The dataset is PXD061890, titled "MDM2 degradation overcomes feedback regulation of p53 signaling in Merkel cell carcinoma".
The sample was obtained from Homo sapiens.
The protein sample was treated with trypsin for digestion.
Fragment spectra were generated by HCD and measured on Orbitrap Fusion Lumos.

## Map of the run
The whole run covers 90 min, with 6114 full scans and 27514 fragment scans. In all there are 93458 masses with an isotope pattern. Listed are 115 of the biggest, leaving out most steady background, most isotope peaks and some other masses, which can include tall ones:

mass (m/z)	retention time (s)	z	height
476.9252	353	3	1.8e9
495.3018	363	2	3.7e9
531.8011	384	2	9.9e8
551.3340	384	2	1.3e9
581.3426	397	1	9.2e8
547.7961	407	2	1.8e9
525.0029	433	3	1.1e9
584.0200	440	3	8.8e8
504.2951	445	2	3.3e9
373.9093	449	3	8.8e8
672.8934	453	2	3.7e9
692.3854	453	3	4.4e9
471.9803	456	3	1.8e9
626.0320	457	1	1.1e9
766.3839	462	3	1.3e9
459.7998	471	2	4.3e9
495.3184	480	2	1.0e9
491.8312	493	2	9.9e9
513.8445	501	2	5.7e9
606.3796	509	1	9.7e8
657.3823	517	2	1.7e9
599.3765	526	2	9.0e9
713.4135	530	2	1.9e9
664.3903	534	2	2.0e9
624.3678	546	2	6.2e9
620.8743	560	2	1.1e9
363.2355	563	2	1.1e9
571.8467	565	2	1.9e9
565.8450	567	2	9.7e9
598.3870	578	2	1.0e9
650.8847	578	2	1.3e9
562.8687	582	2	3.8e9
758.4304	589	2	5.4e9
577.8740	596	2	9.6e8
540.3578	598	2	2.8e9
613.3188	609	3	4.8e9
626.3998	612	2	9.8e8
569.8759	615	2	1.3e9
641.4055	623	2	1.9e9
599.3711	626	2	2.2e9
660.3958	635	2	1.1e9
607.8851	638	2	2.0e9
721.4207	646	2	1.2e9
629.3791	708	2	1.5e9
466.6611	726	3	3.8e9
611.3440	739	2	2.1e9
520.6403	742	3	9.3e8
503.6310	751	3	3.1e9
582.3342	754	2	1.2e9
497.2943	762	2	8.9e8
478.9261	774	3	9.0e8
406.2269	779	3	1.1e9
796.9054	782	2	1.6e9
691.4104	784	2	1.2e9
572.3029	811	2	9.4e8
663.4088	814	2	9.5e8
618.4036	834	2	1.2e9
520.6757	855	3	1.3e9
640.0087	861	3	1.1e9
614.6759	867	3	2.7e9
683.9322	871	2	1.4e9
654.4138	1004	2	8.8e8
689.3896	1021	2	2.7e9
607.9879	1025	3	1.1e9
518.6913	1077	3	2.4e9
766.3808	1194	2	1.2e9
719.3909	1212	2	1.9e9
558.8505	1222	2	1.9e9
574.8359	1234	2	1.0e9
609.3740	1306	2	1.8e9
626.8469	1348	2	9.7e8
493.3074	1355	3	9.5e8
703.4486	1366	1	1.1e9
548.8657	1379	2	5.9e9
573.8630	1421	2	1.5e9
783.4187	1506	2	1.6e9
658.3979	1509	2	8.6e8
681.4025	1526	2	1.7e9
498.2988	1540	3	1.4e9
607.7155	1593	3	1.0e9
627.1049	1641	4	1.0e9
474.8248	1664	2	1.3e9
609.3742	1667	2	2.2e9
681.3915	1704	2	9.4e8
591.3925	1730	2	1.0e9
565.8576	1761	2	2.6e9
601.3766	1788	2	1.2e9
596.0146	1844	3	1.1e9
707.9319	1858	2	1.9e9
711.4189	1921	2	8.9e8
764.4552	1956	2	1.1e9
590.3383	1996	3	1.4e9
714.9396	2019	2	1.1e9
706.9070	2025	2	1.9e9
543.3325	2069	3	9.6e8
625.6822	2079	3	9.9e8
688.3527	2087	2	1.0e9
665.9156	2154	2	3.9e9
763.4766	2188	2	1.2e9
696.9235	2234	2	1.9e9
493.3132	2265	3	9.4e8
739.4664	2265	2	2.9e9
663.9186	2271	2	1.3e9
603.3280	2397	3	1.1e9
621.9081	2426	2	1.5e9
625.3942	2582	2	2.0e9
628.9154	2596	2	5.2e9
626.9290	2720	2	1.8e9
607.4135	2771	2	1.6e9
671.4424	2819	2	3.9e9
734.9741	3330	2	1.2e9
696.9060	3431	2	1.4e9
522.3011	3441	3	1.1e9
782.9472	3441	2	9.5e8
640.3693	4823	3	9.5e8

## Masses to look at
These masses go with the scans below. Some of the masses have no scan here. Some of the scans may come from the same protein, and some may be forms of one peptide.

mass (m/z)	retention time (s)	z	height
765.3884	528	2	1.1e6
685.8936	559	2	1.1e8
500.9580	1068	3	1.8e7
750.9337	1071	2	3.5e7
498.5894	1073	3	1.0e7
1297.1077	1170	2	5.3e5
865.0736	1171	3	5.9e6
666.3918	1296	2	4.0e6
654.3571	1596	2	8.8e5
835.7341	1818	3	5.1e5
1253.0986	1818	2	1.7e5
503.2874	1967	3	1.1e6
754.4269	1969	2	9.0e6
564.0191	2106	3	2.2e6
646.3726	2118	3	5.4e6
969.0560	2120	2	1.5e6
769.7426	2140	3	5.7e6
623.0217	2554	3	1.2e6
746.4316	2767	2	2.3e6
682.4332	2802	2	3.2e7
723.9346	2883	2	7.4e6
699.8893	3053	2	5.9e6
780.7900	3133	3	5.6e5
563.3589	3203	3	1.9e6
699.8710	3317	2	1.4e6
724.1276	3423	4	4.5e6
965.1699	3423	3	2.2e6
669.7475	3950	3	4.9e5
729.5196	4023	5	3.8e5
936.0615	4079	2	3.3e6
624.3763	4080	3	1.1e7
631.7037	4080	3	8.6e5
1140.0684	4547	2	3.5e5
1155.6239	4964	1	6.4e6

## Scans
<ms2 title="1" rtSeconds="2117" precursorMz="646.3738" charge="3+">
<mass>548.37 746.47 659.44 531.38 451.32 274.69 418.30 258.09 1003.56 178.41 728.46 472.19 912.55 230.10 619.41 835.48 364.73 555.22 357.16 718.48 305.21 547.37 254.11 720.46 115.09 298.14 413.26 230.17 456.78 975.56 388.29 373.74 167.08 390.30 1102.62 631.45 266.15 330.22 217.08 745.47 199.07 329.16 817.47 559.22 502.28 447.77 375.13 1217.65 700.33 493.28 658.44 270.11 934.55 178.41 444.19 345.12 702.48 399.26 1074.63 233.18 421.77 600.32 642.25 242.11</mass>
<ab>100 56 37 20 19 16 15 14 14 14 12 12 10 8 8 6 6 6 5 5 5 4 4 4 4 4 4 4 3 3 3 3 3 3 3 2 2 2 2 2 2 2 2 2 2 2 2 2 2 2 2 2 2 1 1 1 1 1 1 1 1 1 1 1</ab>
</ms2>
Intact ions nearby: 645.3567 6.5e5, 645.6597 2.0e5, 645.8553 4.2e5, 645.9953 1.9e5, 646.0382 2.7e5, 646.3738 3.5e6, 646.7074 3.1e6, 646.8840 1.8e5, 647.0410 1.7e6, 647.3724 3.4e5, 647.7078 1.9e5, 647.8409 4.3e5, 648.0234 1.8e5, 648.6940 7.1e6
Peak assignments:
| m/z | ion |
|---|---|
| 199.07 | int DT-18 |
| 217.08 | int DT |
| 230.10 | int PC[Carbamidomethyl]-28 |
| 258.09 | int PC[Carbamidomethyl] |
| 274.69 | y2^2 |
| 305.21 | intact tag |
| 345.12 | int SPC[Carbamidomethyl] |
| 357.16 | int PC[Carbamidomethyl]V |
| 375.13 | int C[Carbamidomethyl]VD |
| 390.30 | a1 |
| 418.30 | b1 |
| 444.19 | int SPC[Carbamidomethyl]V |
| 451.32 | y1 |
| 472.19 | int PC[Carbamidomethyl]VD |
| 531.38 | b2 |
| 548.37 | y2 |
| 619.41 | y3 |
| 631.45 | a3 |
| 659.44 | b3 |
| 718.48 | a4 |
| 720.46 | y4 |
| 728.46 | b4-18 |
| 746.47 | b4 |
| 817.47 | y5-18 |
| 835.48 | y5 |
| 934.55 | y6 |
| 975.56 | a6 |
| 1003.56 | b6 |
| 1074.63 | a7 |
| 1102.62 | b7 |
| 1217.65 | b8 |
Best hit: [TMTpro]-LLQSPC[Carbamidomethyl]VDTAPK[TMTpro] (confidence 0.99)
From: Sodium-coupled neutral amino acid transporter 7 (SLC38A7, Q9NVC3)

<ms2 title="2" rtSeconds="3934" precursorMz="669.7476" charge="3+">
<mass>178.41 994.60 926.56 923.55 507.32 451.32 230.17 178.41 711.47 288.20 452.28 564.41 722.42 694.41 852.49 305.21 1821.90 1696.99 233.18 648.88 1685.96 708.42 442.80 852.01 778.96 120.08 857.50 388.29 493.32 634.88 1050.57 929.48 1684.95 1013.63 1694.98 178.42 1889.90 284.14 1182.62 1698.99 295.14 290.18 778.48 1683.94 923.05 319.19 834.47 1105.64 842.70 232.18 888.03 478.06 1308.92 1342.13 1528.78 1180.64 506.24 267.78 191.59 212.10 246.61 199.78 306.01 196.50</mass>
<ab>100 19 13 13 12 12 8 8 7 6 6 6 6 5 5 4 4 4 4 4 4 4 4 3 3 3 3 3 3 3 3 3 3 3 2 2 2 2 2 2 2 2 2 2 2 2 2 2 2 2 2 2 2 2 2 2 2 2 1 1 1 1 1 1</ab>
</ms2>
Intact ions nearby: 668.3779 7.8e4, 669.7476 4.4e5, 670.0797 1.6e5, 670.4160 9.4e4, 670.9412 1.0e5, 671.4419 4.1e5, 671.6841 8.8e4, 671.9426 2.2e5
Peak assignments:
| m/z | ion |
|---|---|
| 120.08 | immonium F |
| 305.21 | intact tag |
| 442.80 | b2^2 |
| 451.32 | y1 |
| 452.28 | b1 |
| 507.32 | b3^2 |
| 564.41 | y2 |
| 648.88 | b5^2 |
| 711.47 | y3 |
| 722.42 | b6^2 |
| 778.48 | y7^2 |
| 778.96 | b7^2 |
| 994.60 | y5 |
| 1013.63 | b3 |
| 1105.64 | y6-18 |
Best hit: [TMTpro]-FK[TMTpro]EPWFLK[TMTpro] (confidence 0.99)
From: Zinc finger protein 219 (ZNF219, Q9P2Y4) (or a close relative)

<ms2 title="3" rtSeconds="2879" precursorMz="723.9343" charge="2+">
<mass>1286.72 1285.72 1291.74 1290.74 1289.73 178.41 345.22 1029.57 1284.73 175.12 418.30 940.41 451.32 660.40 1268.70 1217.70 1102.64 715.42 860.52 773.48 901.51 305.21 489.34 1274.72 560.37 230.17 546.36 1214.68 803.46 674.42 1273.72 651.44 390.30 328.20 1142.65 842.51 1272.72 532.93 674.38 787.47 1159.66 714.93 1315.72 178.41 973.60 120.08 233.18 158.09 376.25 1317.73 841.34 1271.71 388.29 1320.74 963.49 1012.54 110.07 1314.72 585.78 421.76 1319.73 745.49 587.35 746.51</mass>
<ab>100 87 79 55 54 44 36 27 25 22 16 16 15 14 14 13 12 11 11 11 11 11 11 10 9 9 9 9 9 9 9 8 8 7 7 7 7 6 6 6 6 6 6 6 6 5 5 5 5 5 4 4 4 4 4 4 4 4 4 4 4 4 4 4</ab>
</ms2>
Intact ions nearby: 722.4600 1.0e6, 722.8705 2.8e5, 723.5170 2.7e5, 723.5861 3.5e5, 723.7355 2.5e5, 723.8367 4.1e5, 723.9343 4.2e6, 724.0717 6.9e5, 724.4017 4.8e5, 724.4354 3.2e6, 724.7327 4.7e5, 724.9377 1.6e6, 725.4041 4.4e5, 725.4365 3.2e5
Peak assignments:
| m/z | ion |
|---|---|
| 158.09 | y1-17 |
| 175.12 | y1 |
| 305.21 | intact tag |
| 328.20 | y3-17 |
| 345.22 | y3 |
| 390.30 | a1 |
| 418.30 | b1 |
| 546.36 | b2 |
| 587.35 | y5 |
| 660.40 | b3 |
| 674.38 | y6 |
| 714.93 | precursor-18^2 |
| 715.42 | precursor-17^2 |
| 745.49 | a4 |
| 773.48 | b4 |
| 787.47 | y7 |
| 842.51 | b5-18 |
| 860.52 | b5 |
| 901.51 | y8 |
| 973.60 | b6 |
| 1012.54 | y9-17 |
| 1029.57 | y9 |
| 1102.64 | b7 |
| 1159.66 | b8 |
Best hit: [TMTpro]-LQNLSLEGLR (confidence 0.99)
From: S-phase kinase-associated protein 2 (SKP2, Q13309)

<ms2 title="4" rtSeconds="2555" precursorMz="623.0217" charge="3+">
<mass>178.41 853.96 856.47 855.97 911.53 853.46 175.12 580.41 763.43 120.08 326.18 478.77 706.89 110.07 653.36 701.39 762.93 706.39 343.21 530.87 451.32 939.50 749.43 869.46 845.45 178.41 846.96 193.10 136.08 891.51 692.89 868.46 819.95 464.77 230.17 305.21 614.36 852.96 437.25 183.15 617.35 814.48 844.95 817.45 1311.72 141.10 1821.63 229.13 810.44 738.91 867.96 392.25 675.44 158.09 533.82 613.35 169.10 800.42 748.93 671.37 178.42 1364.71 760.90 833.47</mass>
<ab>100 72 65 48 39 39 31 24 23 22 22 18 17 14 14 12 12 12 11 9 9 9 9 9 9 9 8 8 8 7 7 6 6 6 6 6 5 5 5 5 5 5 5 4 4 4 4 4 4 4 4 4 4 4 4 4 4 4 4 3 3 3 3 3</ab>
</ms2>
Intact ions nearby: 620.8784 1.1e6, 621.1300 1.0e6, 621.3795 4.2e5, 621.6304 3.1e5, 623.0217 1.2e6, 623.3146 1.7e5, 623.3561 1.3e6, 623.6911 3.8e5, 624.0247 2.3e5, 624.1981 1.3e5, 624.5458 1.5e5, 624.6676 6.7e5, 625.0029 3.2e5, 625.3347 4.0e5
Peak assignments:
| m/z | ion |
|---|---|
| 120.08 | immonium F |
| 158.09 | y1-17 |
| 175.12 | y1 |
| 229.13 | y2-17 |
| 305.21 | intact tag |
| 326.18 | y3-17 |
| 343.21 | y3 |
| 392.25 | b1 |
| 478.77 | b6^2 |
| 614.36 | y6 |
| 653.36 | b4 |
| 701.39 | y7 |
| 706.39 | b11^2 |
| 706.89 | b11^2 M+1 |
| 762.93 | b12^2 |
| 800.42 | b5 |
| 814.48 | y8 |
| 911.53 | y9 |
| 939.50 | b6-17 |
| 1311.72 | y13-17 |
Best hit: [TMTpro]-SFGGFRPLSSALPAR (confidence 0.99)
From: Zinc finger protein 219 (ZNF219, Q9P2Y4)

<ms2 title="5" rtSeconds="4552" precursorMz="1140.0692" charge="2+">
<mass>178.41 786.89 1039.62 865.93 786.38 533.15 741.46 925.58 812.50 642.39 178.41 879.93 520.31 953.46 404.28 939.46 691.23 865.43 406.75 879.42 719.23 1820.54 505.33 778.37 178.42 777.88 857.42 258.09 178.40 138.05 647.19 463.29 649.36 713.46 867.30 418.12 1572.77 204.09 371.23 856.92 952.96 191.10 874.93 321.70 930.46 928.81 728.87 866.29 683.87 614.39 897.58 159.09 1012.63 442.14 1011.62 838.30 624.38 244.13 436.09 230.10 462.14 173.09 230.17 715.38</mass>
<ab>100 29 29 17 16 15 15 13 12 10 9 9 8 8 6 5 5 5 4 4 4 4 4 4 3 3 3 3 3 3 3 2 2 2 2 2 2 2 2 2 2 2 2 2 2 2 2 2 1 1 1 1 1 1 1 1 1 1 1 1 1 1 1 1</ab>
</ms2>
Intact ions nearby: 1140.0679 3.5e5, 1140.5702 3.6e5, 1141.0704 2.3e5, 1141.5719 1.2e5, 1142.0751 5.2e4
Peak assignments:
| m/z | ion |
|---|---|
| 159.09 | immonium W |
| 173.09 | y2-18 |
| 191.10 | y2 |
| 244.13 | y3-18 |
| 404.28 | b1 |
| 418.12 | int PC[Carbamidomethyl]C[Carbamidomethyl] |
| 436.09 | int C[Carbamidomethyl]C[Carbamidomethyl]D |
| 462.14 | int C[Carbamidomethyl]DW |
| 505.33 | b2 |
| 533.15 | int PC[Carbamidomethyl]C[Carbamidomethyl]D |
| 614.39 | a3 |
| 624.38 | b3-18 |
| 642.39 | b3 |
| 713.46 | a4 |
| 719.23 | int PC[Carbamidomethyl]C[Carbamidomethyl]DW |
| 728.87 | b10^2 |
| 741.46 | b4 |
| 777.88 | b11-17^2 |
| 778.37 | b11-17^2 M+1 |
| 786.38 | b11^2 |
| 786.89 | b11^2 M+1 |
| 812.50 | b5 |
| 866.29 | int PC[Carbamidomethyl]C[Carbamidomethyl]DWF |
| 879.42 | b12^2 |
| 879.93 | b12^2 M+1 |
| 897.58 | a6 |
| 925.58 | b6 |
| 952.96 | b13^2 |
| 1011.62 | a7 |
| 1012.63 | a7 M+1 |
| 1039.62 | b7 |
Best hit: [TMTpro]-VTHVALNPC[Carbamidomethyl]C[Carbamidomethyl]DWFLATA (confidence 0.99)
From: DNA damage-binding protein 2 (DDB2, Q92466)

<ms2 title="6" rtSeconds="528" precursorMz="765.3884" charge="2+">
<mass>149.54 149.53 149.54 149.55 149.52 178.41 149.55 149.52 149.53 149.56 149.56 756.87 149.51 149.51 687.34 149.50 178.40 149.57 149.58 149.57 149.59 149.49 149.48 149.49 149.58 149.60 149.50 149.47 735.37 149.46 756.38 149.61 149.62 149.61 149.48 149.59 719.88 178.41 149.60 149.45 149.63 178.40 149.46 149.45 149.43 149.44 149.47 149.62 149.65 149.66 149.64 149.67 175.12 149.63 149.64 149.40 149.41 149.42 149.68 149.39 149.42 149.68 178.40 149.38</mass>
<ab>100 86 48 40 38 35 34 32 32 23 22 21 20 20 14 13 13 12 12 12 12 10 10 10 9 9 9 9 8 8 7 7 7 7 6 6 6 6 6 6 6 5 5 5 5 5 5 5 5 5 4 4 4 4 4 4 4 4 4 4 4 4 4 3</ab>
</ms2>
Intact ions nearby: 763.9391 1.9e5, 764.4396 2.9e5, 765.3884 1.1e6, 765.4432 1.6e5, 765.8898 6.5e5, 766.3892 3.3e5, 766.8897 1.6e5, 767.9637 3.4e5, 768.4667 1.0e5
Peak assignments: nothing assigned
Best hit: no peptide assigned

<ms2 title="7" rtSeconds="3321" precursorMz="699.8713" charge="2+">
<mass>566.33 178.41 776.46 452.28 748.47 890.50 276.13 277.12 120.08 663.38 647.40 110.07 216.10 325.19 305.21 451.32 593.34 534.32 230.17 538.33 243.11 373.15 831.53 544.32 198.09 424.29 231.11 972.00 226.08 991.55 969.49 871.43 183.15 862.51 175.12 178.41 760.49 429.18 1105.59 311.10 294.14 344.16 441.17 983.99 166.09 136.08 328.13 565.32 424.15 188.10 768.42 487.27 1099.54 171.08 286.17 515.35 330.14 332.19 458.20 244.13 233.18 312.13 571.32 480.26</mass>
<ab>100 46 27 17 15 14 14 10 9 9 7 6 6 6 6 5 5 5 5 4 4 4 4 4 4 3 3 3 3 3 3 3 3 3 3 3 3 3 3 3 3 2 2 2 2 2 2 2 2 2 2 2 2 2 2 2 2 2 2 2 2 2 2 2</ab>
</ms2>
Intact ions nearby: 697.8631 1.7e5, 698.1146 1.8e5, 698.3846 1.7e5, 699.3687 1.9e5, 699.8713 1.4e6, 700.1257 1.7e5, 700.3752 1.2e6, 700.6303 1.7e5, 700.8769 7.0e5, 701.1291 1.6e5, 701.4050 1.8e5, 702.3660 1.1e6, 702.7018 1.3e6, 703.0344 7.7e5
Peak assignments:
| m/z | ion |
|---|---|
| 120.08 | immonium F |
| 166.09 | y1 |
| 188.10 | int NT-28 |
| 198.09 | int NT-18 |
| 216.10 | int NT |
| 243.11 | int NQ |
| 276.13 | y2-18 |
| 277.12 | y2-17 |
| 294.14 | y2 |
| 305.21 | intact tag |
| 312.13 | int NTN-18 |
| 325.19 | int NPL |
| 330.14 | int NTN |
| 344.16 | int TNQ |
| 424.29 | a1 |
| 452.28 | b1 |
| 458.20 | int NTNQ |
| 538.33 | a2 |
| 566.33 | b2 |
| 663.38 | b3 |
| 748.47 | a4 |
| 776.46 | b4 |
| 862.51 | a5 |
| 890.50 | b5 |
| 991.55 | b6 |
| 1105.59 | b7 |
Best hit: [TMTpro]-FNPLNTNQF (confidence 0.99)
From: DNA damage-binding protein 2 (DDB2, Q92466)

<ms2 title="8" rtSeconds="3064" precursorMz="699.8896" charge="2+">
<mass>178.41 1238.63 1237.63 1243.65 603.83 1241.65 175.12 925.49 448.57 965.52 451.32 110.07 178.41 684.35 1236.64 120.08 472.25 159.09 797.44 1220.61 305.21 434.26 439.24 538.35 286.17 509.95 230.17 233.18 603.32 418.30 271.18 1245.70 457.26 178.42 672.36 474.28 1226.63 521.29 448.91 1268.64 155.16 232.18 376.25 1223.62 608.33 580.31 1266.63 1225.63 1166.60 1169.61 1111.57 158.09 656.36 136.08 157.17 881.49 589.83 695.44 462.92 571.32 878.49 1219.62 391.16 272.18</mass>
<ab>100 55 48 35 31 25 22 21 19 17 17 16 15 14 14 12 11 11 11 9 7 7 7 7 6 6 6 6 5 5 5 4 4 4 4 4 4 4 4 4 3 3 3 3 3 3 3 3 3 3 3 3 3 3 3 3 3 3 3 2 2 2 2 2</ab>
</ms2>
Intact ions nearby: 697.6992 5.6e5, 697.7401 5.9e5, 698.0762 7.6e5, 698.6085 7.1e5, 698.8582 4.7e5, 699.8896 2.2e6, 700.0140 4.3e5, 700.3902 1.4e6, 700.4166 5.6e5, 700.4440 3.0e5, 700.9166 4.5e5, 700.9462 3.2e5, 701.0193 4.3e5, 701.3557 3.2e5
Peak assignments:
| m/z | ion |
|---|---|
| 136.08 | immonium Y |
| 158.09 | y1-17 |
| 159.09 | immonium W |
| 175.12 | y1 |
| 271.18 | y2-17 |
| 305.21 | intact tag |
| 434.26 | b1 |
| 457.26 | y3-17 |
| 474.28 | y3 |
| 521.29 | b2 |
| 656.36 | a3 |
| 684.35 | b3 |
| 797.44 | b4 |
| 878.49 | y6 |
| 925.49 | b5 |
| 965.52 | y7 |
| 1111.57 | b6 |
Best hit: [TMTpro]-ESYLQWLR (confidence 0.99)
From: OTU domain-containing protein 5 (OTUD5, Q96G74)

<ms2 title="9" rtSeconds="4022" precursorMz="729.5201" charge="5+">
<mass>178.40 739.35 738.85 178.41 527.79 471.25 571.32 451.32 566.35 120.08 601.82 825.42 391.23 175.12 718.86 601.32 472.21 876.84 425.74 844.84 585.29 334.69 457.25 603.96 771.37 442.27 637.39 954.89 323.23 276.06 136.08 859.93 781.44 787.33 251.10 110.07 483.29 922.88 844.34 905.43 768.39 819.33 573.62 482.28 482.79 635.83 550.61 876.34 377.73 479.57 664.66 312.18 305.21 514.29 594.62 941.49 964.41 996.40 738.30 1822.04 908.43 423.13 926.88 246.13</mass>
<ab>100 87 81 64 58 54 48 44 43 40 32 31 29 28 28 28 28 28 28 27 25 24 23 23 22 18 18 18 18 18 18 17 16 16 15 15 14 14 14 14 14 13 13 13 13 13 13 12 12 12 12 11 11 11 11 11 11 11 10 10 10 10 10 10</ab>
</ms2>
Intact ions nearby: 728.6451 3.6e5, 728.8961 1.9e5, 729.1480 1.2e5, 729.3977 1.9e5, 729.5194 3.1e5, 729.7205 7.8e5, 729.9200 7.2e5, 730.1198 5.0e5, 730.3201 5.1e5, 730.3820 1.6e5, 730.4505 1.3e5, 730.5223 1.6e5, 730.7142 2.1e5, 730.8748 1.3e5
Peak assignments:
| m/z | ion |
|---|---|
| 110.07 | immonium H |
| 120.08 | immonium F |
| 136.08 | immonium Y |
| 175.12 | y1 |
| 305.21 | intact tag |
| 312.18 | y2 |
| 334.69 | b3^2 |
| 391.23 | b4^2 |
| 442.27 | b1 |
| 471.25 | b5^2 |
| 472.21 | y3 |
| 527.79 | b6^2 |
| 571.32 | b2 |
| 585.29 | y4 |
| 601.32 | b7^2 |
| 601.82 | b7^2 M+1 |
| 771.37 | y5 |
| 844.34 | y12-64^2 |
| 844.84 | y12-64^2 M+1 |
| 876.34 | y12^2 |
| 876.84 | y12^2 M+1 |
| 908.43 | y6 |
| 941.49 | b5 |
Best hit: [TMTpro]-HEPLC[Carbamidomethyl]IFC[Carbamidomethyl]ELMGVDYEEM[Oxidation]C[Carbamidomethyl]HWLC[Carbamidomethyl]HR as its M+2 isotope (confidence 0.85) / [TMTpro]-HEPLC[Carbamidomethyl]IFC[Carbamidomethyl]ELM[Oxidation]GVDYEEMC[Carbamidomethyl]HWLC[Carbamidomethyl]HR as its M+2 isotope (confidence 0.05)
From: Unconventional myosin-Va (MYO5A, Q9Y4I1)

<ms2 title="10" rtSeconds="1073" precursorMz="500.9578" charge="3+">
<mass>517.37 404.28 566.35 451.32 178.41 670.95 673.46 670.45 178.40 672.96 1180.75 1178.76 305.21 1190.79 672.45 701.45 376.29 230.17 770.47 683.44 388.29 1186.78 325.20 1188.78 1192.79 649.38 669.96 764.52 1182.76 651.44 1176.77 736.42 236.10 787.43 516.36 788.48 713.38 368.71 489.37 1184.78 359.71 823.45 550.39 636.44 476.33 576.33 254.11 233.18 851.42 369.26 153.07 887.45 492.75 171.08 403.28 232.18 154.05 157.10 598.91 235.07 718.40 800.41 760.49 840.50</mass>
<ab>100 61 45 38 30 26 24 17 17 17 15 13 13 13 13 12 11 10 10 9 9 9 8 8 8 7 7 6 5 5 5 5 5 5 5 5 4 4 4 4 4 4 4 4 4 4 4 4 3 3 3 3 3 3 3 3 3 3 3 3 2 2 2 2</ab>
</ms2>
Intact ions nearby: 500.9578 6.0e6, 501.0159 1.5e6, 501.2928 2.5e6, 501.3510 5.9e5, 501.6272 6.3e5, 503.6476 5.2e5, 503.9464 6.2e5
Peak assignments:
| m/z | ion |
|---|---|
| 235.07 | int SM[Oxidation] |
| 305.21 | intact tag |
| 376.29 | a1 |
| 404.28 | b1 |
| 451.32 | y1 |
| 489.37 | a2 |
| 492.75 | y6^2 |
| 517.37 | b2 |
| 566.35 | y2 |
| 649.38 | y3-64 |
| 673.46 | a4 |
| 683.44 | b4-18 |
| 701.45 | b4 |
| 713.38 | y3 |
| 736.42 | y4-64 |
| 760.49 | a5 |
| 770.47 | b5-18 |
| 788.48 | b5 |
| 800.41 | y4 |
| 823.45 | y5-64 |
| 887.45 | y5 |
Best hit: [TMTpro]-VLPSSM[Oxidation]DK[TMTpro] (confidence 0.99)
From: Uncharacterized protein KIAA1671 (KIAA1671, Q9BY89)

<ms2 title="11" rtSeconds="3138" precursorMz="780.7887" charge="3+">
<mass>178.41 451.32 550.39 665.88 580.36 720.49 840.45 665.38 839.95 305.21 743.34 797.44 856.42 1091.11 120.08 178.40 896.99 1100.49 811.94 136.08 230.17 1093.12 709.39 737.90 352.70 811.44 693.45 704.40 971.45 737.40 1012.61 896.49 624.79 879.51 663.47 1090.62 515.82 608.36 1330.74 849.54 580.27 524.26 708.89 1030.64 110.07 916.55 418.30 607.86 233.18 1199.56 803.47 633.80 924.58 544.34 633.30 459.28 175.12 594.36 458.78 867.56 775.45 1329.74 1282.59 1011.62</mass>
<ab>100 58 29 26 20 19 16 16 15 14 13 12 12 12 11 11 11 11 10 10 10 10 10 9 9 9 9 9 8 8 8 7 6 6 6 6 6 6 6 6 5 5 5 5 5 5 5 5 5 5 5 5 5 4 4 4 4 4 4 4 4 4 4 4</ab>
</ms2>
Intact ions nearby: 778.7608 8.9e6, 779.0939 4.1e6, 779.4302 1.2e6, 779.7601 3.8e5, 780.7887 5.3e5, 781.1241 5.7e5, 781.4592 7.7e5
Peak assignments:
| m/z | ion |
|---|---|
| 120.08 | immonium F |
| 305.21 | intact tag |
| 352.70 | b3^2 |
| 451.32 | y1 |
| 458.78 | b5^2 |
| 459.28 | b5^2 M+1 |
| 550.39 | y2 |
| 607.86 | b8^2 |
| 608.36 | b8^2 M+1 |
| 663.47 | y3 |
| 665.38 | b9^2 |
| 704.40 | b3 |
| 708.89 | b10^2 |
| 720.49 | y4 |
| 737.40 | b11^2 |
| 737.90 | b11^2 M+1 |
| 803.47 | b4 |
| 867.56 | y5 |
| 916.55 | b5 |
| 924.58 | y6 |
| 1011.62 | y7 |
| 1012.61 | b6-17 |
| 1329.74 | b9 |
| 1330.74 | b9 M+1 |
Best hit: [TMTpro]-RQDVLLGQDSGFGLVK[TMTpro] (confidence 0.99)
From: Protein Shroom3 (SHROOM3, Q8TF72)

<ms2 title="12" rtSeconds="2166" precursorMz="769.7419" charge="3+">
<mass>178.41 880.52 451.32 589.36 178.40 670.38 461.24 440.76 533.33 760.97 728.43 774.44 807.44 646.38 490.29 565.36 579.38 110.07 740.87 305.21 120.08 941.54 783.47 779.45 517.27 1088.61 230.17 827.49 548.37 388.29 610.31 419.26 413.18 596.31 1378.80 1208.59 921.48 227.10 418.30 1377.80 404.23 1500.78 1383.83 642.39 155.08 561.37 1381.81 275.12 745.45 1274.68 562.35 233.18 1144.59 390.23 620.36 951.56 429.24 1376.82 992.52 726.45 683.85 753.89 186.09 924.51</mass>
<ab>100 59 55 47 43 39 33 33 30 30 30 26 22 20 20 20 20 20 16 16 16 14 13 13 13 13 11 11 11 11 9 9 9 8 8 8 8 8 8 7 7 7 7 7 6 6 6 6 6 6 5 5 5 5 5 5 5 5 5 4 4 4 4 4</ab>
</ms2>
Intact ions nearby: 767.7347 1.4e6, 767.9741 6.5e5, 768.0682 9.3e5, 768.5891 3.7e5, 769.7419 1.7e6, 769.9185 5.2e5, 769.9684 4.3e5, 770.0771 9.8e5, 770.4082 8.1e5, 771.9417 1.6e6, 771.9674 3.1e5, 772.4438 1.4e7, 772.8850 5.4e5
Peak assignments:
| m/z | ion |
|---|---|
| 110.07 | immonium H |
| 120.08 | immonium F |
| 305.21 | intact tag |
| 404.23 | b4^2 |
| 413.18 | int PEW |
| 418.30 | b1 |
| 451.32 | y1 |
| 517.27 | b6^2 |
| 533.33 | b2 |
| 565.36 | y2 |
| 610.31 | b7^2 |
| 642.39 | a3 |
| 670.38 | b3 |
| 683.85 | b8^2 |
| 728.43 | y3 |
| 740.87 | b9^2 |
| 779.45 | a4 |
| 807.44 | b4 |
| 827.49 | y4 |
| 924.51 | y5-17 |
| 941.54 | y5 |
| 1088.61 | y6 |
| 1274.68 | y7 |
| 1500.78 | y9 |
Best hit: [TMTpro]-LDHHPEWFNVYNK[TMTpro] (confidence 0.99)
From: Pterin-4-alpha-carbinolamine dehydratase (PCBD1, P61457)

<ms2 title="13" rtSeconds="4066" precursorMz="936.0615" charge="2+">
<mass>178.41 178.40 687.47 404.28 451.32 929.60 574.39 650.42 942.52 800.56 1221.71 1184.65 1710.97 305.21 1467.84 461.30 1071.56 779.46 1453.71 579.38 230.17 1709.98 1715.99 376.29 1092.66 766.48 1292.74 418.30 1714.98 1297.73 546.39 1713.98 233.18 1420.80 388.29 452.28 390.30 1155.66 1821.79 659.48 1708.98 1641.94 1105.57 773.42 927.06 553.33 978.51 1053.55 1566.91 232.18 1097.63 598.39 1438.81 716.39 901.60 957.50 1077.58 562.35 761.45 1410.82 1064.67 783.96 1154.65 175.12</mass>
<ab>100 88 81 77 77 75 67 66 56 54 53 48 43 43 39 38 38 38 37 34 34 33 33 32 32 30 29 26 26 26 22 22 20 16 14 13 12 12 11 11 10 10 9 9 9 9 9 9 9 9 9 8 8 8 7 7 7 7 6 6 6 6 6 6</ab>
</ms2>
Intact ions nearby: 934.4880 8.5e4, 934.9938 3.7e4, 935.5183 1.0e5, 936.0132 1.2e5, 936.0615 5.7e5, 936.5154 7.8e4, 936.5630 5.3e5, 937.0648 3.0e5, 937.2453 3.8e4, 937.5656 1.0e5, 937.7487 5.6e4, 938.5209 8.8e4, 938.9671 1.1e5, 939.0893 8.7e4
Peak assignments:
| m/z | ion |
|---|---|
| 305.21 | intact tag |
| 376.29 | a1 |
| 404.28 | b1 |
| 451.32 | y1 |
| 461.30 | b2 |
| 546.39 | a3 |
| 562.35 | y2-17 |
| 574.39 | b3 |
| 579.38 | y2 |
| 650.42 | y3 |
| 659.48 | a4 |
| 687.47 | b4 |
| 761.45 | y4-18 |
| 779.46 | y4 |
| 800.56 | b5 |
| 901.60 | a6 |
| 927.06 | precursor-18^2 |
| 929.60 | b6 |
| 942.52 | y5 |
| 1053.55 | y6-18 |
| 1064.67 | a7 |
| 1071.56 | y6 |
| 1092.66 | b7 |
| 1184.65 | y7 |
| 1221.71 | b8 |
| 1292.74 | b9 |
| 1297.73 | y8 |
| 1410.82 | y9 |
| 1420.80 | b10 |
| 1467.84 | y10 |
Best hit: [TMTpro]-VGLLLEYEAQK[TMTpro] (confidence 0.99)
From: SPRY domain-containing protein 4 (SPRYD4, Q8WW59)

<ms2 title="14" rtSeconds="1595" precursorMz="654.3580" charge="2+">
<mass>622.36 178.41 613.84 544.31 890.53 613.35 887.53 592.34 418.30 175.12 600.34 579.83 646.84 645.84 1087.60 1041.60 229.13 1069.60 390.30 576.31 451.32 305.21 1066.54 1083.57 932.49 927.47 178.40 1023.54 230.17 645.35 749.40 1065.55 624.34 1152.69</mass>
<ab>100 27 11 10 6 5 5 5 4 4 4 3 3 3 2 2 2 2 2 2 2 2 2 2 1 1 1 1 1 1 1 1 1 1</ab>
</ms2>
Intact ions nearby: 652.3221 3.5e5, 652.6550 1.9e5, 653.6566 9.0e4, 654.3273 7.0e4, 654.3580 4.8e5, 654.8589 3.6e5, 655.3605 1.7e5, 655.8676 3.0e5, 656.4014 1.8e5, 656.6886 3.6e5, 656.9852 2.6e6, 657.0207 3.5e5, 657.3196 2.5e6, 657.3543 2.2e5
Peak assignments: nothing assigned
Best hit: unidentified

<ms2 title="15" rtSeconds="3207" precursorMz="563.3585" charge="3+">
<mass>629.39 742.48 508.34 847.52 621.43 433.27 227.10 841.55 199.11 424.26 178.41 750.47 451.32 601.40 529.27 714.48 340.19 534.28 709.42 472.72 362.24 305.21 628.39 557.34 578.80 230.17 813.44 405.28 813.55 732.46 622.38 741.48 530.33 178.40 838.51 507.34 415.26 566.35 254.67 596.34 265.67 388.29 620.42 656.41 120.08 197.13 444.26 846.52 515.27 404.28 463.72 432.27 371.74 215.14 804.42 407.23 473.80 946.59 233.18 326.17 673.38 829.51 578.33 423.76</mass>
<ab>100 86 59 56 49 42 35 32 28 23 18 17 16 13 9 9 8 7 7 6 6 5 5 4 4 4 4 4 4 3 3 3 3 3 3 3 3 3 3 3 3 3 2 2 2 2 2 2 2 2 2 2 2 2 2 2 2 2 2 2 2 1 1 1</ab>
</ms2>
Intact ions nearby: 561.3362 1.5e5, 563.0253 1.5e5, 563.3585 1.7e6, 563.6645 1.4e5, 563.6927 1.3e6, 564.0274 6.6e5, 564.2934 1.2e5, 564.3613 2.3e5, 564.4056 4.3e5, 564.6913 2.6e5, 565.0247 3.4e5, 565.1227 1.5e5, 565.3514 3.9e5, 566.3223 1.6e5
Peak assignments:
| m/z | ion |
|---|---|
| 197.13 | int PV |
| 199.11 | int PE-28 |
| 227.10 | int PE |
| 254.67 | y2^2 |
| 305.21 | intact tag |
| 326.17 | int VPE |
| 340.19 | int PEL |
| 362.24 | b1 |
| 405.28 | a2 |
| 415.26 | b2-18 |
| 424.26 | y5^2 |
| 433.27 | b2 |
| 451.32 | y1 |
| 473.80 | y6^2 |
| 508.34 | y2 |
| 530.33 | b3 |
| 601.40 | a4 |
| 621.43 | y3 |
| 629.39 | b4 |
| 714.48 | a5 |
| 732.46 | y4-18 |
| 742.48 | b5 |
| 750.47 | y4 |
| 813.55 | a6 |
| 829.51 | y5-18 |
| 841.55 | b6 |
| 847.52 | y5 |
| 946.59 | y6 |
Best hit: [TMTpro]-GAPVIVPELGK[TMTpro] (confidence 0.99)
From: Nuclear receptor corepressor 2 (NCOR2, Q9Y618)

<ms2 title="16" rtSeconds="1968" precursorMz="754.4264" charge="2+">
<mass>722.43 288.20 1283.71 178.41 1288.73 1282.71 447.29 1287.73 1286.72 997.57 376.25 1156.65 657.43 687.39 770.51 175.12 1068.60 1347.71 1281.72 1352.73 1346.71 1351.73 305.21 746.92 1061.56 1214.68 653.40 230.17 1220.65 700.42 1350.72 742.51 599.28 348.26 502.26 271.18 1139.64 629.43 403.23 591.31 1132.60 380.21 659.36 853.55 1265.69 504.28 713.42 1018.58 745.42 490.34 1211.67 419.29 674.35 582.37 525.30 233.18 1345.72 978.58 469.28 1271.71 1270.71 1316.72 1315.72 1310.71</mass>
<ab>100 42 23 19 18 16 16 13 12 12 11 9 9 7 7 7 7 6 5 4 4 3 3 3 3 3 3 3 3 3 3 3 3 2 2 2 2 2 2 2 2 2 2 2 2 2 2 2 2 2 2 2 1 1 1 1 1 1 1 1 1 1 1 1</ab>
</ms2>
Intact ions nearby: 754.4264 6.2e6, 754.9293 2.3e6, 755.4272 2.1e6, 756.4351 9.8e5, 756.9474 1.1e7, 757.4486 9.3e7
Peak assignments:
| m/z | ion |
|---|---|
| 175.12 | y1 |
| 271.18 | y2-17 |
| 288.20 | y2 |
| 305.21 | intact tag |
| 348.26 | a1 |
| 376.25 | b1 |
| 403.23 | y3 |
| 419.29 | a2 |
| 447.29 | b2 |
| 504.28 | y4 |
| 591.31 | y5 |
| 629.43 | a4 |
| 657.43 | b4 |
| 674.35 | y6-64 |
| 722.43 | precursor-64^2 |
| 742.51 | a5 |
| 745.42 | precursor-18^2 |
| 770.51 | b5 |
| 853.55 | b6-64 |
| 997.57 | y9-64 |
| 1061.56 | y9 |
| 1068.60 | y10-64 |
| 1132.60 | y10 |
| 1156.65 | b9-64 |
| 1220.65 | b9 |
| 1315.72 | b10-18 |
| 1316.72 | b10-18 M+1 |
Best hit: [TMTpro]-AAPLLM[Oxidation]STDLR (confidence 0.99)
From: Alpha-N-acetylgalactosaminidase (NAGA, P17050)

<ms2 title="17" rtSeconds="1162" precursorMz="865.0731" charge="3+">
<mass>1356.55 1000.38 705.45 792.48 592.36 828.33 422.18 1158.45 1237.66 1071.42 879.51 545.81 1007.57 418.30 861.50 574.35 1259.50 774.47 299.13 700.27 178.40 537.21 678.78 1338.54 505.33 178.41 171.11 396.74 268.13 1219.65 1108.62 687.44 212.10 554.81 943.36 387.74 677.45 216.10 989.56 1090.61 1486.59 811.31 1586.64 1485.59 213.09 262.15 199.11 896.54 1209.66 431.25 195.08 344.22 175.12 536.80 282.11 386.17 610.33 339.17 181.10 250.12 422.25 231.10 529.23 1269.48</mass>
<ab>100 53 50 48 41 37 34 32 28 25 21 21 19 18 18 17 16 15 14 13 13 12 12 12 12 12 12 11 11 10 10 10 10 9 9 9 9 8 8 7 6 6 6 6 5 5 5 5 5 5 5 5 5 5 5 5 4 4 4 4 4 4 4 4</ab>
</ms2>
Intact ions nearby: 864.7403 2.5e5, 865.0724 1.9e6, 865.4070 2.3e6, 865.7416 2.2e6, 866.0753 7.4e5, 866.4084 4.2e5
Peak assignments:
| m/z | ion |
|---|---|
| 171.11 | int PT-28 |
| 175.12 | y1 |
| 181.10 | int PT-18 |
| 199.11 | int PT |
| 213.09 | int TE-18 |
| 216.10 | int SQ |
| 231.10 | int TE |
| 262.15 | y2 |
| 418.30 | b1 |
| 422.18 | y3 |
| 505.33 | b2 |
| 529.23 | int PTSAGD |
| 537.21 | y4 |
| 574.35 | b3-18 |
| 592.36 | b3 |
| 677.45 | a4 |
| 678.78 | y12^2 |
| 687.44 | b4-18 |
| 700.27 | y5 |
| 705.45 | b4 |
| 774.47 | b5-18 |
| 792.48 | b5 |
| 811.31 | y6-17 |
| 828.33 | y6 |
| 861.50 | b6-18 |
| 879.51 | b6 |
| 943.36 | y7 |
| 989.56 | b7-18 |
| 1000.38 | y8 |
| 1007.57 | b7 |
| 1071.42 | y9 |
| 1090.61 | b8-18 |
| 1108.62 | b8 |
| 1158.45 | y10 |
| 1209.66 | a9 |
| 1219.65 | b9-18 |
| 1237.66 | b9 |
| 1259.50 | y11 |
| 1338.54 | y12-18 |
| 1356.55 | y12 |
| 1485.59 | y13 |
| 1486.59 | y13 M+1 |
| 1586.64 | y14 |
Best hit: [TMTpro]-LSSLSSQTEPTSAGDQYDC[Carbamidomethyl]SR (confidence 0.99)
From: Uncharacterized protein KIAA1671 (KIAA1671, Q9BY89)

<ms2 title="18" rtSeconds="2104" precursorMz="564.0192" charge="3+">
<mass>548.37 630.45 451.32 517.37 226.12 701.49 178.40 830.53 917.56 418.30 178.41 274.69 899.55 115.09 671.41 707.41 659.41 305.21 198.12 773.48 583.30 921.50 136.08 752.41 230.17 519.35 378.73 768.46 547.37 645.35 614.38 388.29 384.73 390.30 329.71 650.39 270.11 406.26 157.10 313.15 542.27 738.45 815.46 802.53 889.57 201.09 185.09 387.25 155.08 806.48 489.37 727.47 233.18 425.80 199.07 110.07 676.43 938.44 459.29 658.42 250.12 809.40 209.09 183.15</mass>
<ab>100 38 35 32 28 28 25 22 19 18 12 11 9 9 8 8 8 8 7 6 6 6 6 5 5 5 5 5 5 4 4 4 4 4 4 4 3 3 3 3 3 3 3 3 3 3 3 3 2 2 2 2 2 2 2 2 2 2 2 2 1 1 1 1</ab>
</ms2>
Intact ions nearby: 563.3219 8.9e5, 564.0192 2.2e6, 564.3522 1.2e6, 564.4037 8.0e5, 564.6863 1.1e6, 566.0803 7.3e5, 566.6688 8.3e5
Peak assignments:
| m/z | ion |
|---|---|
| 157.10 | int SP-28 |
| 185.09 | int SP |
| 198.12 | int PQ-28 |
| 201.09 | int AE |
| 226.12 | int PQ |
| 274.69 | y2^2 |
| 305.21 | intact tag |
| 313.15 | int SPQ |
| 378.73 | y4-17^2 |
| 387.25 | y4^2 |
| 390.30 | a1 |
| 418.30 | b1 |
| 451.32 | y1 |
| 489.37 | a2 |
| 517.37 | b2 |
| 548.37 | y2 |
| 630.45 | b3 |
| 658.42 | y3-18 |
| 659.41 | y3-17 |
| 676.43 | y3 |
| 701.49 | b4 |
| 773.48 | y4 |
| 802.53 | a5 |
| 830.53 | b5 |
| 889.57 | a6 |
| 899.55 | b6-18 |
| 917.56 | b6 |
Best hit: [TMTpro]-LVLAESPQPK[TMTpro] (confidence 0.99)
From: Protein FAM193A (FAM193A, P78312)
Likely also present: [TMTpro]-TLMGVDPGYK[TMTpro] (3+, m/z 563.66): b2 519.35, y2 614.38, b3 650.39, y3 671.41, b4 707.41, y4 768.46, b5 806.48, b6 921.50

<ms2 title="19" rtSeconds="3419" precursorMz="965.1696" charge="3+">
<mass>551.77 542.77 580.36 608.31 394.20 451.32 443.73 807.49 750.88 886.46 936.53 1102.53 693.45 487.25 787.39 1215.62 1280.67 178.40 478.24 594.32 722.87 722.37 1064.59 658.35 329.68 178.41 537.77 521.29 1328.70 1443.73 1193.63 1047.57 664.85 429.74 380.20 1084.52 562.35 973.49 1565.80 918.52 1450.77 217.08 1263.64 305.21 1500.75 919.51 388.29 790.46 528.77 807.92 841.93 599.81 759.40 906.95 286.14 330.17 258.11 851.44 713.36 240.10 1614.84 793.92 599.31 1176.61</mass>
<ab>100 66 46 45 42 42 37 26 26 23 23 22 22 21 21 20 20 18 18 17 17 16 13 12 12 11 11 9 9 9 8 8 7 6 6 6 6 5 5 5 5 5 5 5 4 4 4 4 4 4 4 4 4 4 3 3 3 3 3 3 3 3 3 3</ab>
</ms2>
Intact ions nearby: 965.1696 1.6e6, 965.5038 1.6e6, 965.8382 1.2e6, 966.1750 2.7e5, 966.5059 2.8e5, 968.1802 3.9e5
Peak assignments:
| m/z | ion |
|---|---|
| 217.08 | int SE |
| 240.10 | int EQ-18 |
| 258.11 | int EQ |
| 286.14 | int IDG |
| 305.21 | intact tag |
| 329.68 | b3^2 |
| 330.17 | int SEI |
| 394.20 | b4^2 |
| 443.73 | b5^2 |
| 451.32 | y1 |
| 478.24 | b6-18^2 |
| 487.25 | b6^2 |
| 521.29 | b2 |
| 542.77 | b7-18^2 |
| 551.77 | b7^2 |
| 562.35 | y2-18 |
| 580.36 | y2 |
| 599.31 | b8-18^2 |
| 599.81 | b8-18^2 M+1 |
| 608.31 | b8^2 |
| 658.35 | b3 |
| 664.85 | b9^2 |
| 693.45 | y3 |
| 713.36 | b10-18^2 |
| 722.37 | b10^2 |
| 722.87 | b10^2 M+1 |
| 750.88 | b11^2 |
| 759.40 | a4 |
| 787.39 | b4 |
| 790.46 | y4-17 |
| 807.49 | y4 |
| 841.93 | b13-18^2 |
| 886.46 | b5 |
| 918.52 | y5-18 |
| 919.51 | y5-17 |
| 936.53 | y5 |
| 973.49 | b6 |
| 1047.57 | y6-17 |
| 1064.59 | y6 |
| 1084.52 | b7-18 |
| 1102.53 | b7 |
| 1176.61 | y7-17 |
| 1193.63 | y7 |
| 1215.62 | b8 |
| 1263.64 | y8-17 |
| 1280.67 | y8 |
| 1328.70 | b9 |
| 1443.73 | b10 |
| 1450.77 | y10 |
| 1500.75 | b11 |
| 1565.80 | y11 |
Best hit: [TMTpro]-SEHEVSEIIDGLSEQENLEK[TMTpro] (confidence 0.99)
From: Nuclear receptor corepressor 2 (NCOR2, Q9Y618)

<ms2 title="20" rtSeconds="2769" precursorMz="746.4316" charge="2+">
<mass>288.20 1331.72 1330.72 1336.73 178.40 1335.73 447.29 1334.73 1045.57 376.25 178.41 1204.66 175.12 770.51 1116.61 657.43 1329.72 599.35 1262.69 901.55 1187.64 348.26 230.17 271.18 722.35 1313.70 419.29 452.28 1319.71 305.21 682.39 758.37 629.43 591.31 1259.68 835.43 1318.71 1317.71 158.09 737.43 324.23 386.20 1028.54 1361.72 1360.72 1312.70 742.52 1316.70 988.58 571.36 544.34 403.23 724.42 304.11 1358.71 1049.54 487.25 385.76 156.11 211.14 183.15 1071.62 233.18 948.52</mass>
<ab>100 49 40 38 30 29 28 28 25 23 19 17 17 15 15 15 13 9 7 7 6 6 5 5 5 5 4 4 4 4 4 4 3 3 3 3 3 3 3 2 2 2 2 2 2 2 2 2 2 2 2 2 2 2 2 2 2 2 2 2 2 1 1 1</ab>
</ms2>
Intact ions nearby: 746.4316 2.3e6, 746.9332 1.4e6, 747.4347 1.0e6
Compared with scan 16, the neutral mass is about 15.99 Da lighter. The peaks in common include that scan's b1, b2, b4, b5, y1, y2, y3 and y5. Shifted by that mass: that scan's b9 to 1204.66, y9 to 1045.57, y10 to 1116.61.
Peak assignments:
| m/z | ion |
|---|---|
| 158.09 | y1-17 |
| 175.12 | y1 |
| 183.15 | int PL-28 |
| 211.14 | int PL |
| 271.18 | y2-17 |
| 288.20 | y2 |
| 304.11 | int STD |
| 305.21 | intact tag |
| 324.23 | int PLL |
| 348.26 | a1 |
| 376.25 | b1 |
| 386.20 | y3-17 |
| 403.23 | y3 |
| 419.29 | a2 |
| 447.29 | b2 |
| 487.25 | y4-17 |
| 544.34 | b3 |
| 591.31 | y5 |
| 629.43 | a4 |
| 657.43 | b4 |
| 722.35 | y6 |
| 737.43 | precursor-18^2 |
| 742.52 | a5 |
| 770.51 | b5 |
| 835.43 | y7 |
| 901.55 | b6 |
| 948.52 | y8 |
| 988.58 | b7 |
| 1028.54 | y9-17 |
| 1045.57 | y9 |
| 1071.62 | b8-18 |
| 1116.61 | y10 |
| 1204.66 | b9 |
Best hit: [TMTpro]-AAPLLMSTDLR (confidence 0.99)
From: Alpha-N-acetylgalactosaminidase (NAGA, P17050)

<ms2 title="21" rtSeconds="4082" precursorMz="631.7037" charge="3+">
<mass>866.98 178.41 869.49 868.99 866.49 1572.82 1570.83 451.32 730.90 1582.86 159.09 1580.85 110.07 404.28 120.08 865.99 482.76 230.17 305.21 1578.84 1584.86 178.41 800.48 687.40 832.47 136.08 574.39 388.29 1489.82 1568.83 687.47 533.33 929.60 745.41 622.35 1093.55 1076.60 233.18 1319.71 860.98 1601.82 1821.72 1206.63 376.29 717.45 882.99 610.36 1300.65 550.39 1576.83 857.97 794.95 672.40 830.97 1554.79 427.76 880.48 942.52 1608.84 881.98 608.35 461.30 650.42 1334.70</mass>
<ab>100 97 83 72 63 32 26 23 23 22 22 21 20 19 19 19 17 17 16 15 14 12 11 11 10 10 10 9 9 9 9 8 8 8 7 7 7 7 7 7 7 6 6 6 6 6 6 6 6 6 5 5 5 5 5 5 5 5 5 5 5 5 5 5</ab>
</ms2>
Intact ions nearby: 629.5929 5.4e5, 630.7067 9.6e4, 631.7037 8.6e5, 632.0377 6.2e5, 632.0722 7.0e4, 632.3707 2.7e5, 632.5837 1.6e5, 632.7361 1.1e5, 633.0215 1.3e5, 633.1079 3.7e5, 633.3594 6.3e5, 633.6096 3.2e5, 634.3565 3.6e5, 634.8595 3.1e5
Peak assignments:
| m/z | ion |
|---|---|
| 136.08 | immonium Y |
| 305.21 | intact tag |
| 376.29 | a1 |
| 404.28 | b1 |
| 451.32 | y1 |
| 461.30 | b2 |
| 482.76 | y5^2 |
| 574.39 | b3 |
| 650.42 | y3 |
| 687.47 | b4 |
| 745.41 | y10^2 |
| 929.60 | b6 |
| 1093.55 | y6 |
| 1206.63 | y7 |
| 1319.71 | y8 |
| 1489.82 | y10 |
Best hit: [TMTpro]-VGLLLEYEAQK[TMTpro] with a sodium ion in place of a proton (+21.982 Da) (unlocalised) (confidence 0.40)
From: SPRY domain-containing protein 4 (SPRYD4, Q8WW59), if the peptide is right

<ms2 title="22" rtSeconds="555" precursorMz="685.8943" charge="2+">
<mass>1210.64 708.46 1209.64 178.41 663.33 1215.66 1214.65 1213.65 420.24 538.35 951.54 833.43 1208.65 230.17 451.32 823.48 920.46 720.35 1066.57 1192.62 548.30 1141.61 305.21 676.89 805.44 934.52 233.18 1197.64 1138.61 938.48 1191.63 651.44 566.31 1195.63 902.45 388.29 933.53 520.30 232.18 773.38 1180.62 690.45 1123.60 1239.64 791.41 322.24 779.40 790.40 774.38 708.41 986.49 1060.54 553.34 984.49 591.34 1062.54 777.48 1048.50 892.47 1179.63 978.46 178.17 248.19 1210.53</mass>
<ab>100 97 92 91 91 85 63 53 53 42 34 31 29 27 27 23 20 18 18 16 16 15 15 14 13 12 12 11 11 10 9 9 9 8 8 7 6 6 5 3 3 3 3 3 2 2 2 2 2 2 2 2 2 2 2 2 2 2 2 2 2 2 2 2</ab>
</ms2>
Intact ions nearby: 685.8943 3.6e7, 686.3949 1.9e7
Peak assignments:
| m/z | ion |
|---|---|
| 305.21 | intact tag |
| 451.32 | y1 |
| 520.30 | a2 |
| 538.35 | y2 |
| 548.30 | b2 |
| 651.44 | y3 |
| 663.33 | b3 |
| 676.89 | precursor-18^2 |
| 690.45 | y4-18 |
| 708.46 | y4 |
| 720.35 | b4 |
| 805.44 | a5 |
| 823.48 | y5 |
| 833.43 | b5 |
| 892.47 | a6 |
| 902.45 | b6-18 |
| 920.46 | b6 |
| 934.52 | y6-18 |
Best hit: [TMTpro]-NEDGLSK[TMTpro] (confidence 0.60) / [TMTpro]-NEDGSLK[TMTpro] (confidence 0.15)

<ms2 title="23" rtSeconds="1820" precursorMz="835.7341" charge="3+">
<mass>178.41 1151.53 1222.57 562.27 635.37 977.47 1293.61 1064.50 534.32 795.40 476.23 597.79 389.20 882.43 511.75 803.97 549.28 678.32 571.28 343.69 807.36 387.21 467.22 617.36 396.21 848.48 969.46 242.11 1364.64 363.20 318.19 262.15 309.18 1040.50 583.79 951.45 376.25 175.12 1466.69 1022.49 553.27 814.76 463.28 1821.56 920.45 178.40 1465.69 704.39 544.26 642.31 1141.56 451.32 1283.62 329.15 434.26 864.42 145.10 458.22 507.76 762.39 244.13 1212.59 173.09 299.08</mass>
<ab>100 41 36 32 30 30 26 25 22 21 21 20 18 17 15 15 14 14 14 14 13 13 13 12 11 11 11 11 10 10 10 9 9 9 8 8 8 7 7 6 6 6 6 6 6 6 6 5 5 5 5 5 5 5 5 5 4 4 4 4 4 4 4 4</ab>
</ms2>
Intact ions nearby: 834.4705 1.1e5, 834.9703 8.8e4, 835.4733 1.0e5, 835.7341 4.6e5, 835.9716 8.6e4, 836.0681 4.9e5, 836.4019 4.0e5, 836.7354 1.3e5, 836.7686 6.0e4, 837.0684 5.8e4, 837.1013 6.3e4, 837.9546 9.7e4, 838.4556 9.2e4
Peak assignments:
| m/z | ion |
|---|---|
| 145.10 | int AT-28 |
| 173.09 | int AT |
| 175.12 | y1 |
| 244.13 | int ATA |
| 262.15 | y2 |
| 363.20 | y3 |
| 376.25 | b1 |
| 463.28 | b2 |
| 534.32 | b3 |
| 549.28 | y4 |
| 617.36 | b4-18 |
| 635.37 | b4 |
| 678.32 | y5 |
| 795.40 | b5 |
| 807.36 | y6 |
| 864.42 | b6-18 |
| 882.43 | b6 |
| 920.45 | y7 |
| 951.45 | b7-18 |
| 969.46 | b7 |
| 977.47 | y8 |
| 1022.49 | b8-18 |
| 1040.50 | b8 |
| 1064.50 | y9 |
| 1141.56 | b9 |
| 1151.53 | y10 |
| 1212.59 | b10 |
| 1222.57 | y11 |
| 1283.62 | b11 |
| 1293.61 | y12 |
| 1364.64 | y13 |
| 1465.69 | y14 |
| 1466.69 | y14 M+1 |
Best hit: [TMTpro]-ASATC[Carbamidomethyl]SSATAAASSGLEEWTSR (confidence 0.99)
From: OTU domain-containing protein 5 (OTUD5, Q96G74)

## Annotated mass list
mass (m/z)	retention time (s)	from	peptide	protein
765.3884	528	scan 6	no label	-
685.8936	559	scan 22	[TMTpro]-NEDGLSK[TMTpro] (uncertain)	-
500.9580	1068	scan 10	[TMTpro]-VLPSSM[Oxidation]DK[TMTpro]	KIAA1671
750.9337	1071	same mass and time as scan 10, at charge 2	[TMTpro]-VLPSSM[Oxidation]DK[TMTpro]	KIAA1671
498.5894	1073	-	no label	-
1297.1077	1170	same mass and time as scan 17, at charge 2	[TMTpro]-LSSLSSQTEPTSAGDQYDC[Carbamidomethyl]SR	KIAA1671
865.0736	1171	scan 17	[TMTpro]-LSSLSSQTEPTSAGDQYDC[Carbamidomethyl]SR	KIAA1671
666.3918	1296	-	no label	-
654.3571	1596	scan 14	no label	-
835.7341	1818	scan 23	[TMTpro]-ASATC[Carbamidomethyl]SSATAAASSGLEEWTSR	OTUD5
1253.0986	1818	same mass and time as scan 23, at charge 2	[TMTpro]-ASATC[Carbamidomethyl]SSATAAASSGLEEWTSR	OTUD5
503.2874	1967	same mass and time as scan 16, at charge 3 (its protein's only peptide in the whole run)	[TMTpro]-AAPLLM[Oxidation]STDLR	NAGA (rests on one peptide)
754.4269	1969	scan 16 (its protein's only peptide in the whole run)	[TMTpro]-AAPLLM[Oxidation]STDLR	NAGA (rests on one peptide)
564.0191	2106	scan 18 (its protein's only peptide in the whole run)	[TMTpro]-LVLAESPQPK[TMTpro]	FAM193A (rests on one peptide)
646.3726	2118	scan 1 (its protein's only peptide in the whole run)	[TMTpro]-LLQSPC[Carbamidomethyl]VDTAPK[TMTpro]	SLC38A7 (rests on one peptide)
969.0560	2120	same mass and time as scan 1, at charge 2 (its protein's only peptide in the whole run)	[TMTpro]-LLQSPC[Carbamidomethyl]VDTAPK[TMTpro]	SLC38A7 (rests on one peptide)
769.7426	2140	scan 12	[TMTpro]-LDHHPEWFNVYNK[TMTpro]	PCBD1
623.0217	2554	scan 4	[TMTpro]-SFGGFRPLSSALPAR	ZNF219
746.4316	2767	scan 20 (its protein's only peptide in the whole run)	[TMTpro]-AAPLLMSTDLR	NAGA (rests on one peptide)
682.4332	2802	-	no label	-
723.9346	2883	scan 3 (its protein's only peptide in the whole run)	[TMTpro]-LQNLSLEGLR	SKP2 (rests on one peptide)
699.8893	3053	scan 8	[TMTpro]-ESYLQWLR	OTUD5
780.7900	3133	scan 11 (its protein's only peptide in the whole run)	[TMTpro]-RQDVLLGQDSGFGLVK[TMTpro]	SHROOM3 (rests on one peptide)
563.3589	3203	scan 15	[TMTpro]-GAPVIVPELGK[TMTpro]	NCOR2
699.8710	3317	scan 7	[TMTpro]-FNPLNTNQF	DDB2
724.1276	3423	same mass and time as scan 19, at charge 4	[TMTpro]-SEHEVSEIIDGLSEQENLEK[TMTpro]	NCOR2
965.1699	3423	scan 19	[TMTpro]-SEHEVSEIIDGLSEQENLEK[TMTpro]	NCOR2
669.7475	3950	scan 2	[TMTpro]-FK[TMTpro]EPWFLK[TMTpro]	ZNF219 (or a close relative)
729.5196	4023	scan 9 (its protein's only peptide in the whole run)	[TMTpro]-HEPLC[Carbamidomethyl]IFC[Carbamidomethyl]ELMGVDYEEM[Oxidation]C[Carbamidomethyl]HWLC[Carbamidomethyl]HR as its M+2 isotope (site uncertain)	MYO5A (rests on one peptide)
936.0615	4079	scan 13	[TMTpro]-VGLLLEYEAQK[TMTpro]	SPRYD4
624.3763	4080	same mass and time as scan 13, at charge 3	[TMTpro]-VGLLLEYEAQK[TMTpro]	SPRYD4
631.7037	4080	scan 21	[TMTpro]-VGLLLEYEAQK[TMTpro] with a sodium ion in place of a proton (+21.982 Da) (unlocalised) (only a guess)	SPRYD4, if the peptide is right
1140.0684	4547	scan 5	[TMTpro]-VTHVALNPC[Carbamidomethyl]C[Carbamidomethyl]DWFLATA	DDB2
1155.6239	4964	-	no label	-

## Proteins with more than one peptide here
- Scans 2 and 4: 2 peptides of Zinc finger protein 219 (ZNF219, Q9P2Y4). These scans cover residues 311-318 and 403-417 of its 722 residues. 1 of the peptides could also come from a close relative.
- Scans 5 and 7: 2 peptides of DNA damage-binding protein 2 (DDB2, Q92466). These scans cover residues 164-172 and 245-261 of its 427 residues.
- Scans 8 and 23: 2 peptides of OTU domain-containing protein 5 (OTUD5, Q96G74). These scans cover residues 405-412 and 430-451 of its 571 residues.
- Scans 10 and 17: 2 peptides of Uncharacterized protein KIAA1671 (KIAA1671, Q9BY89). These scans cover residues 1572-1592 and 1771-1778 of its 1806 residues.
- Scans 15 and 19: 2 peptides of Nuclear receptor corepressor 2 (NCOR2, Q9Y618). These scans cover residues 368-387 and 1525-1535 of its 2514 residues.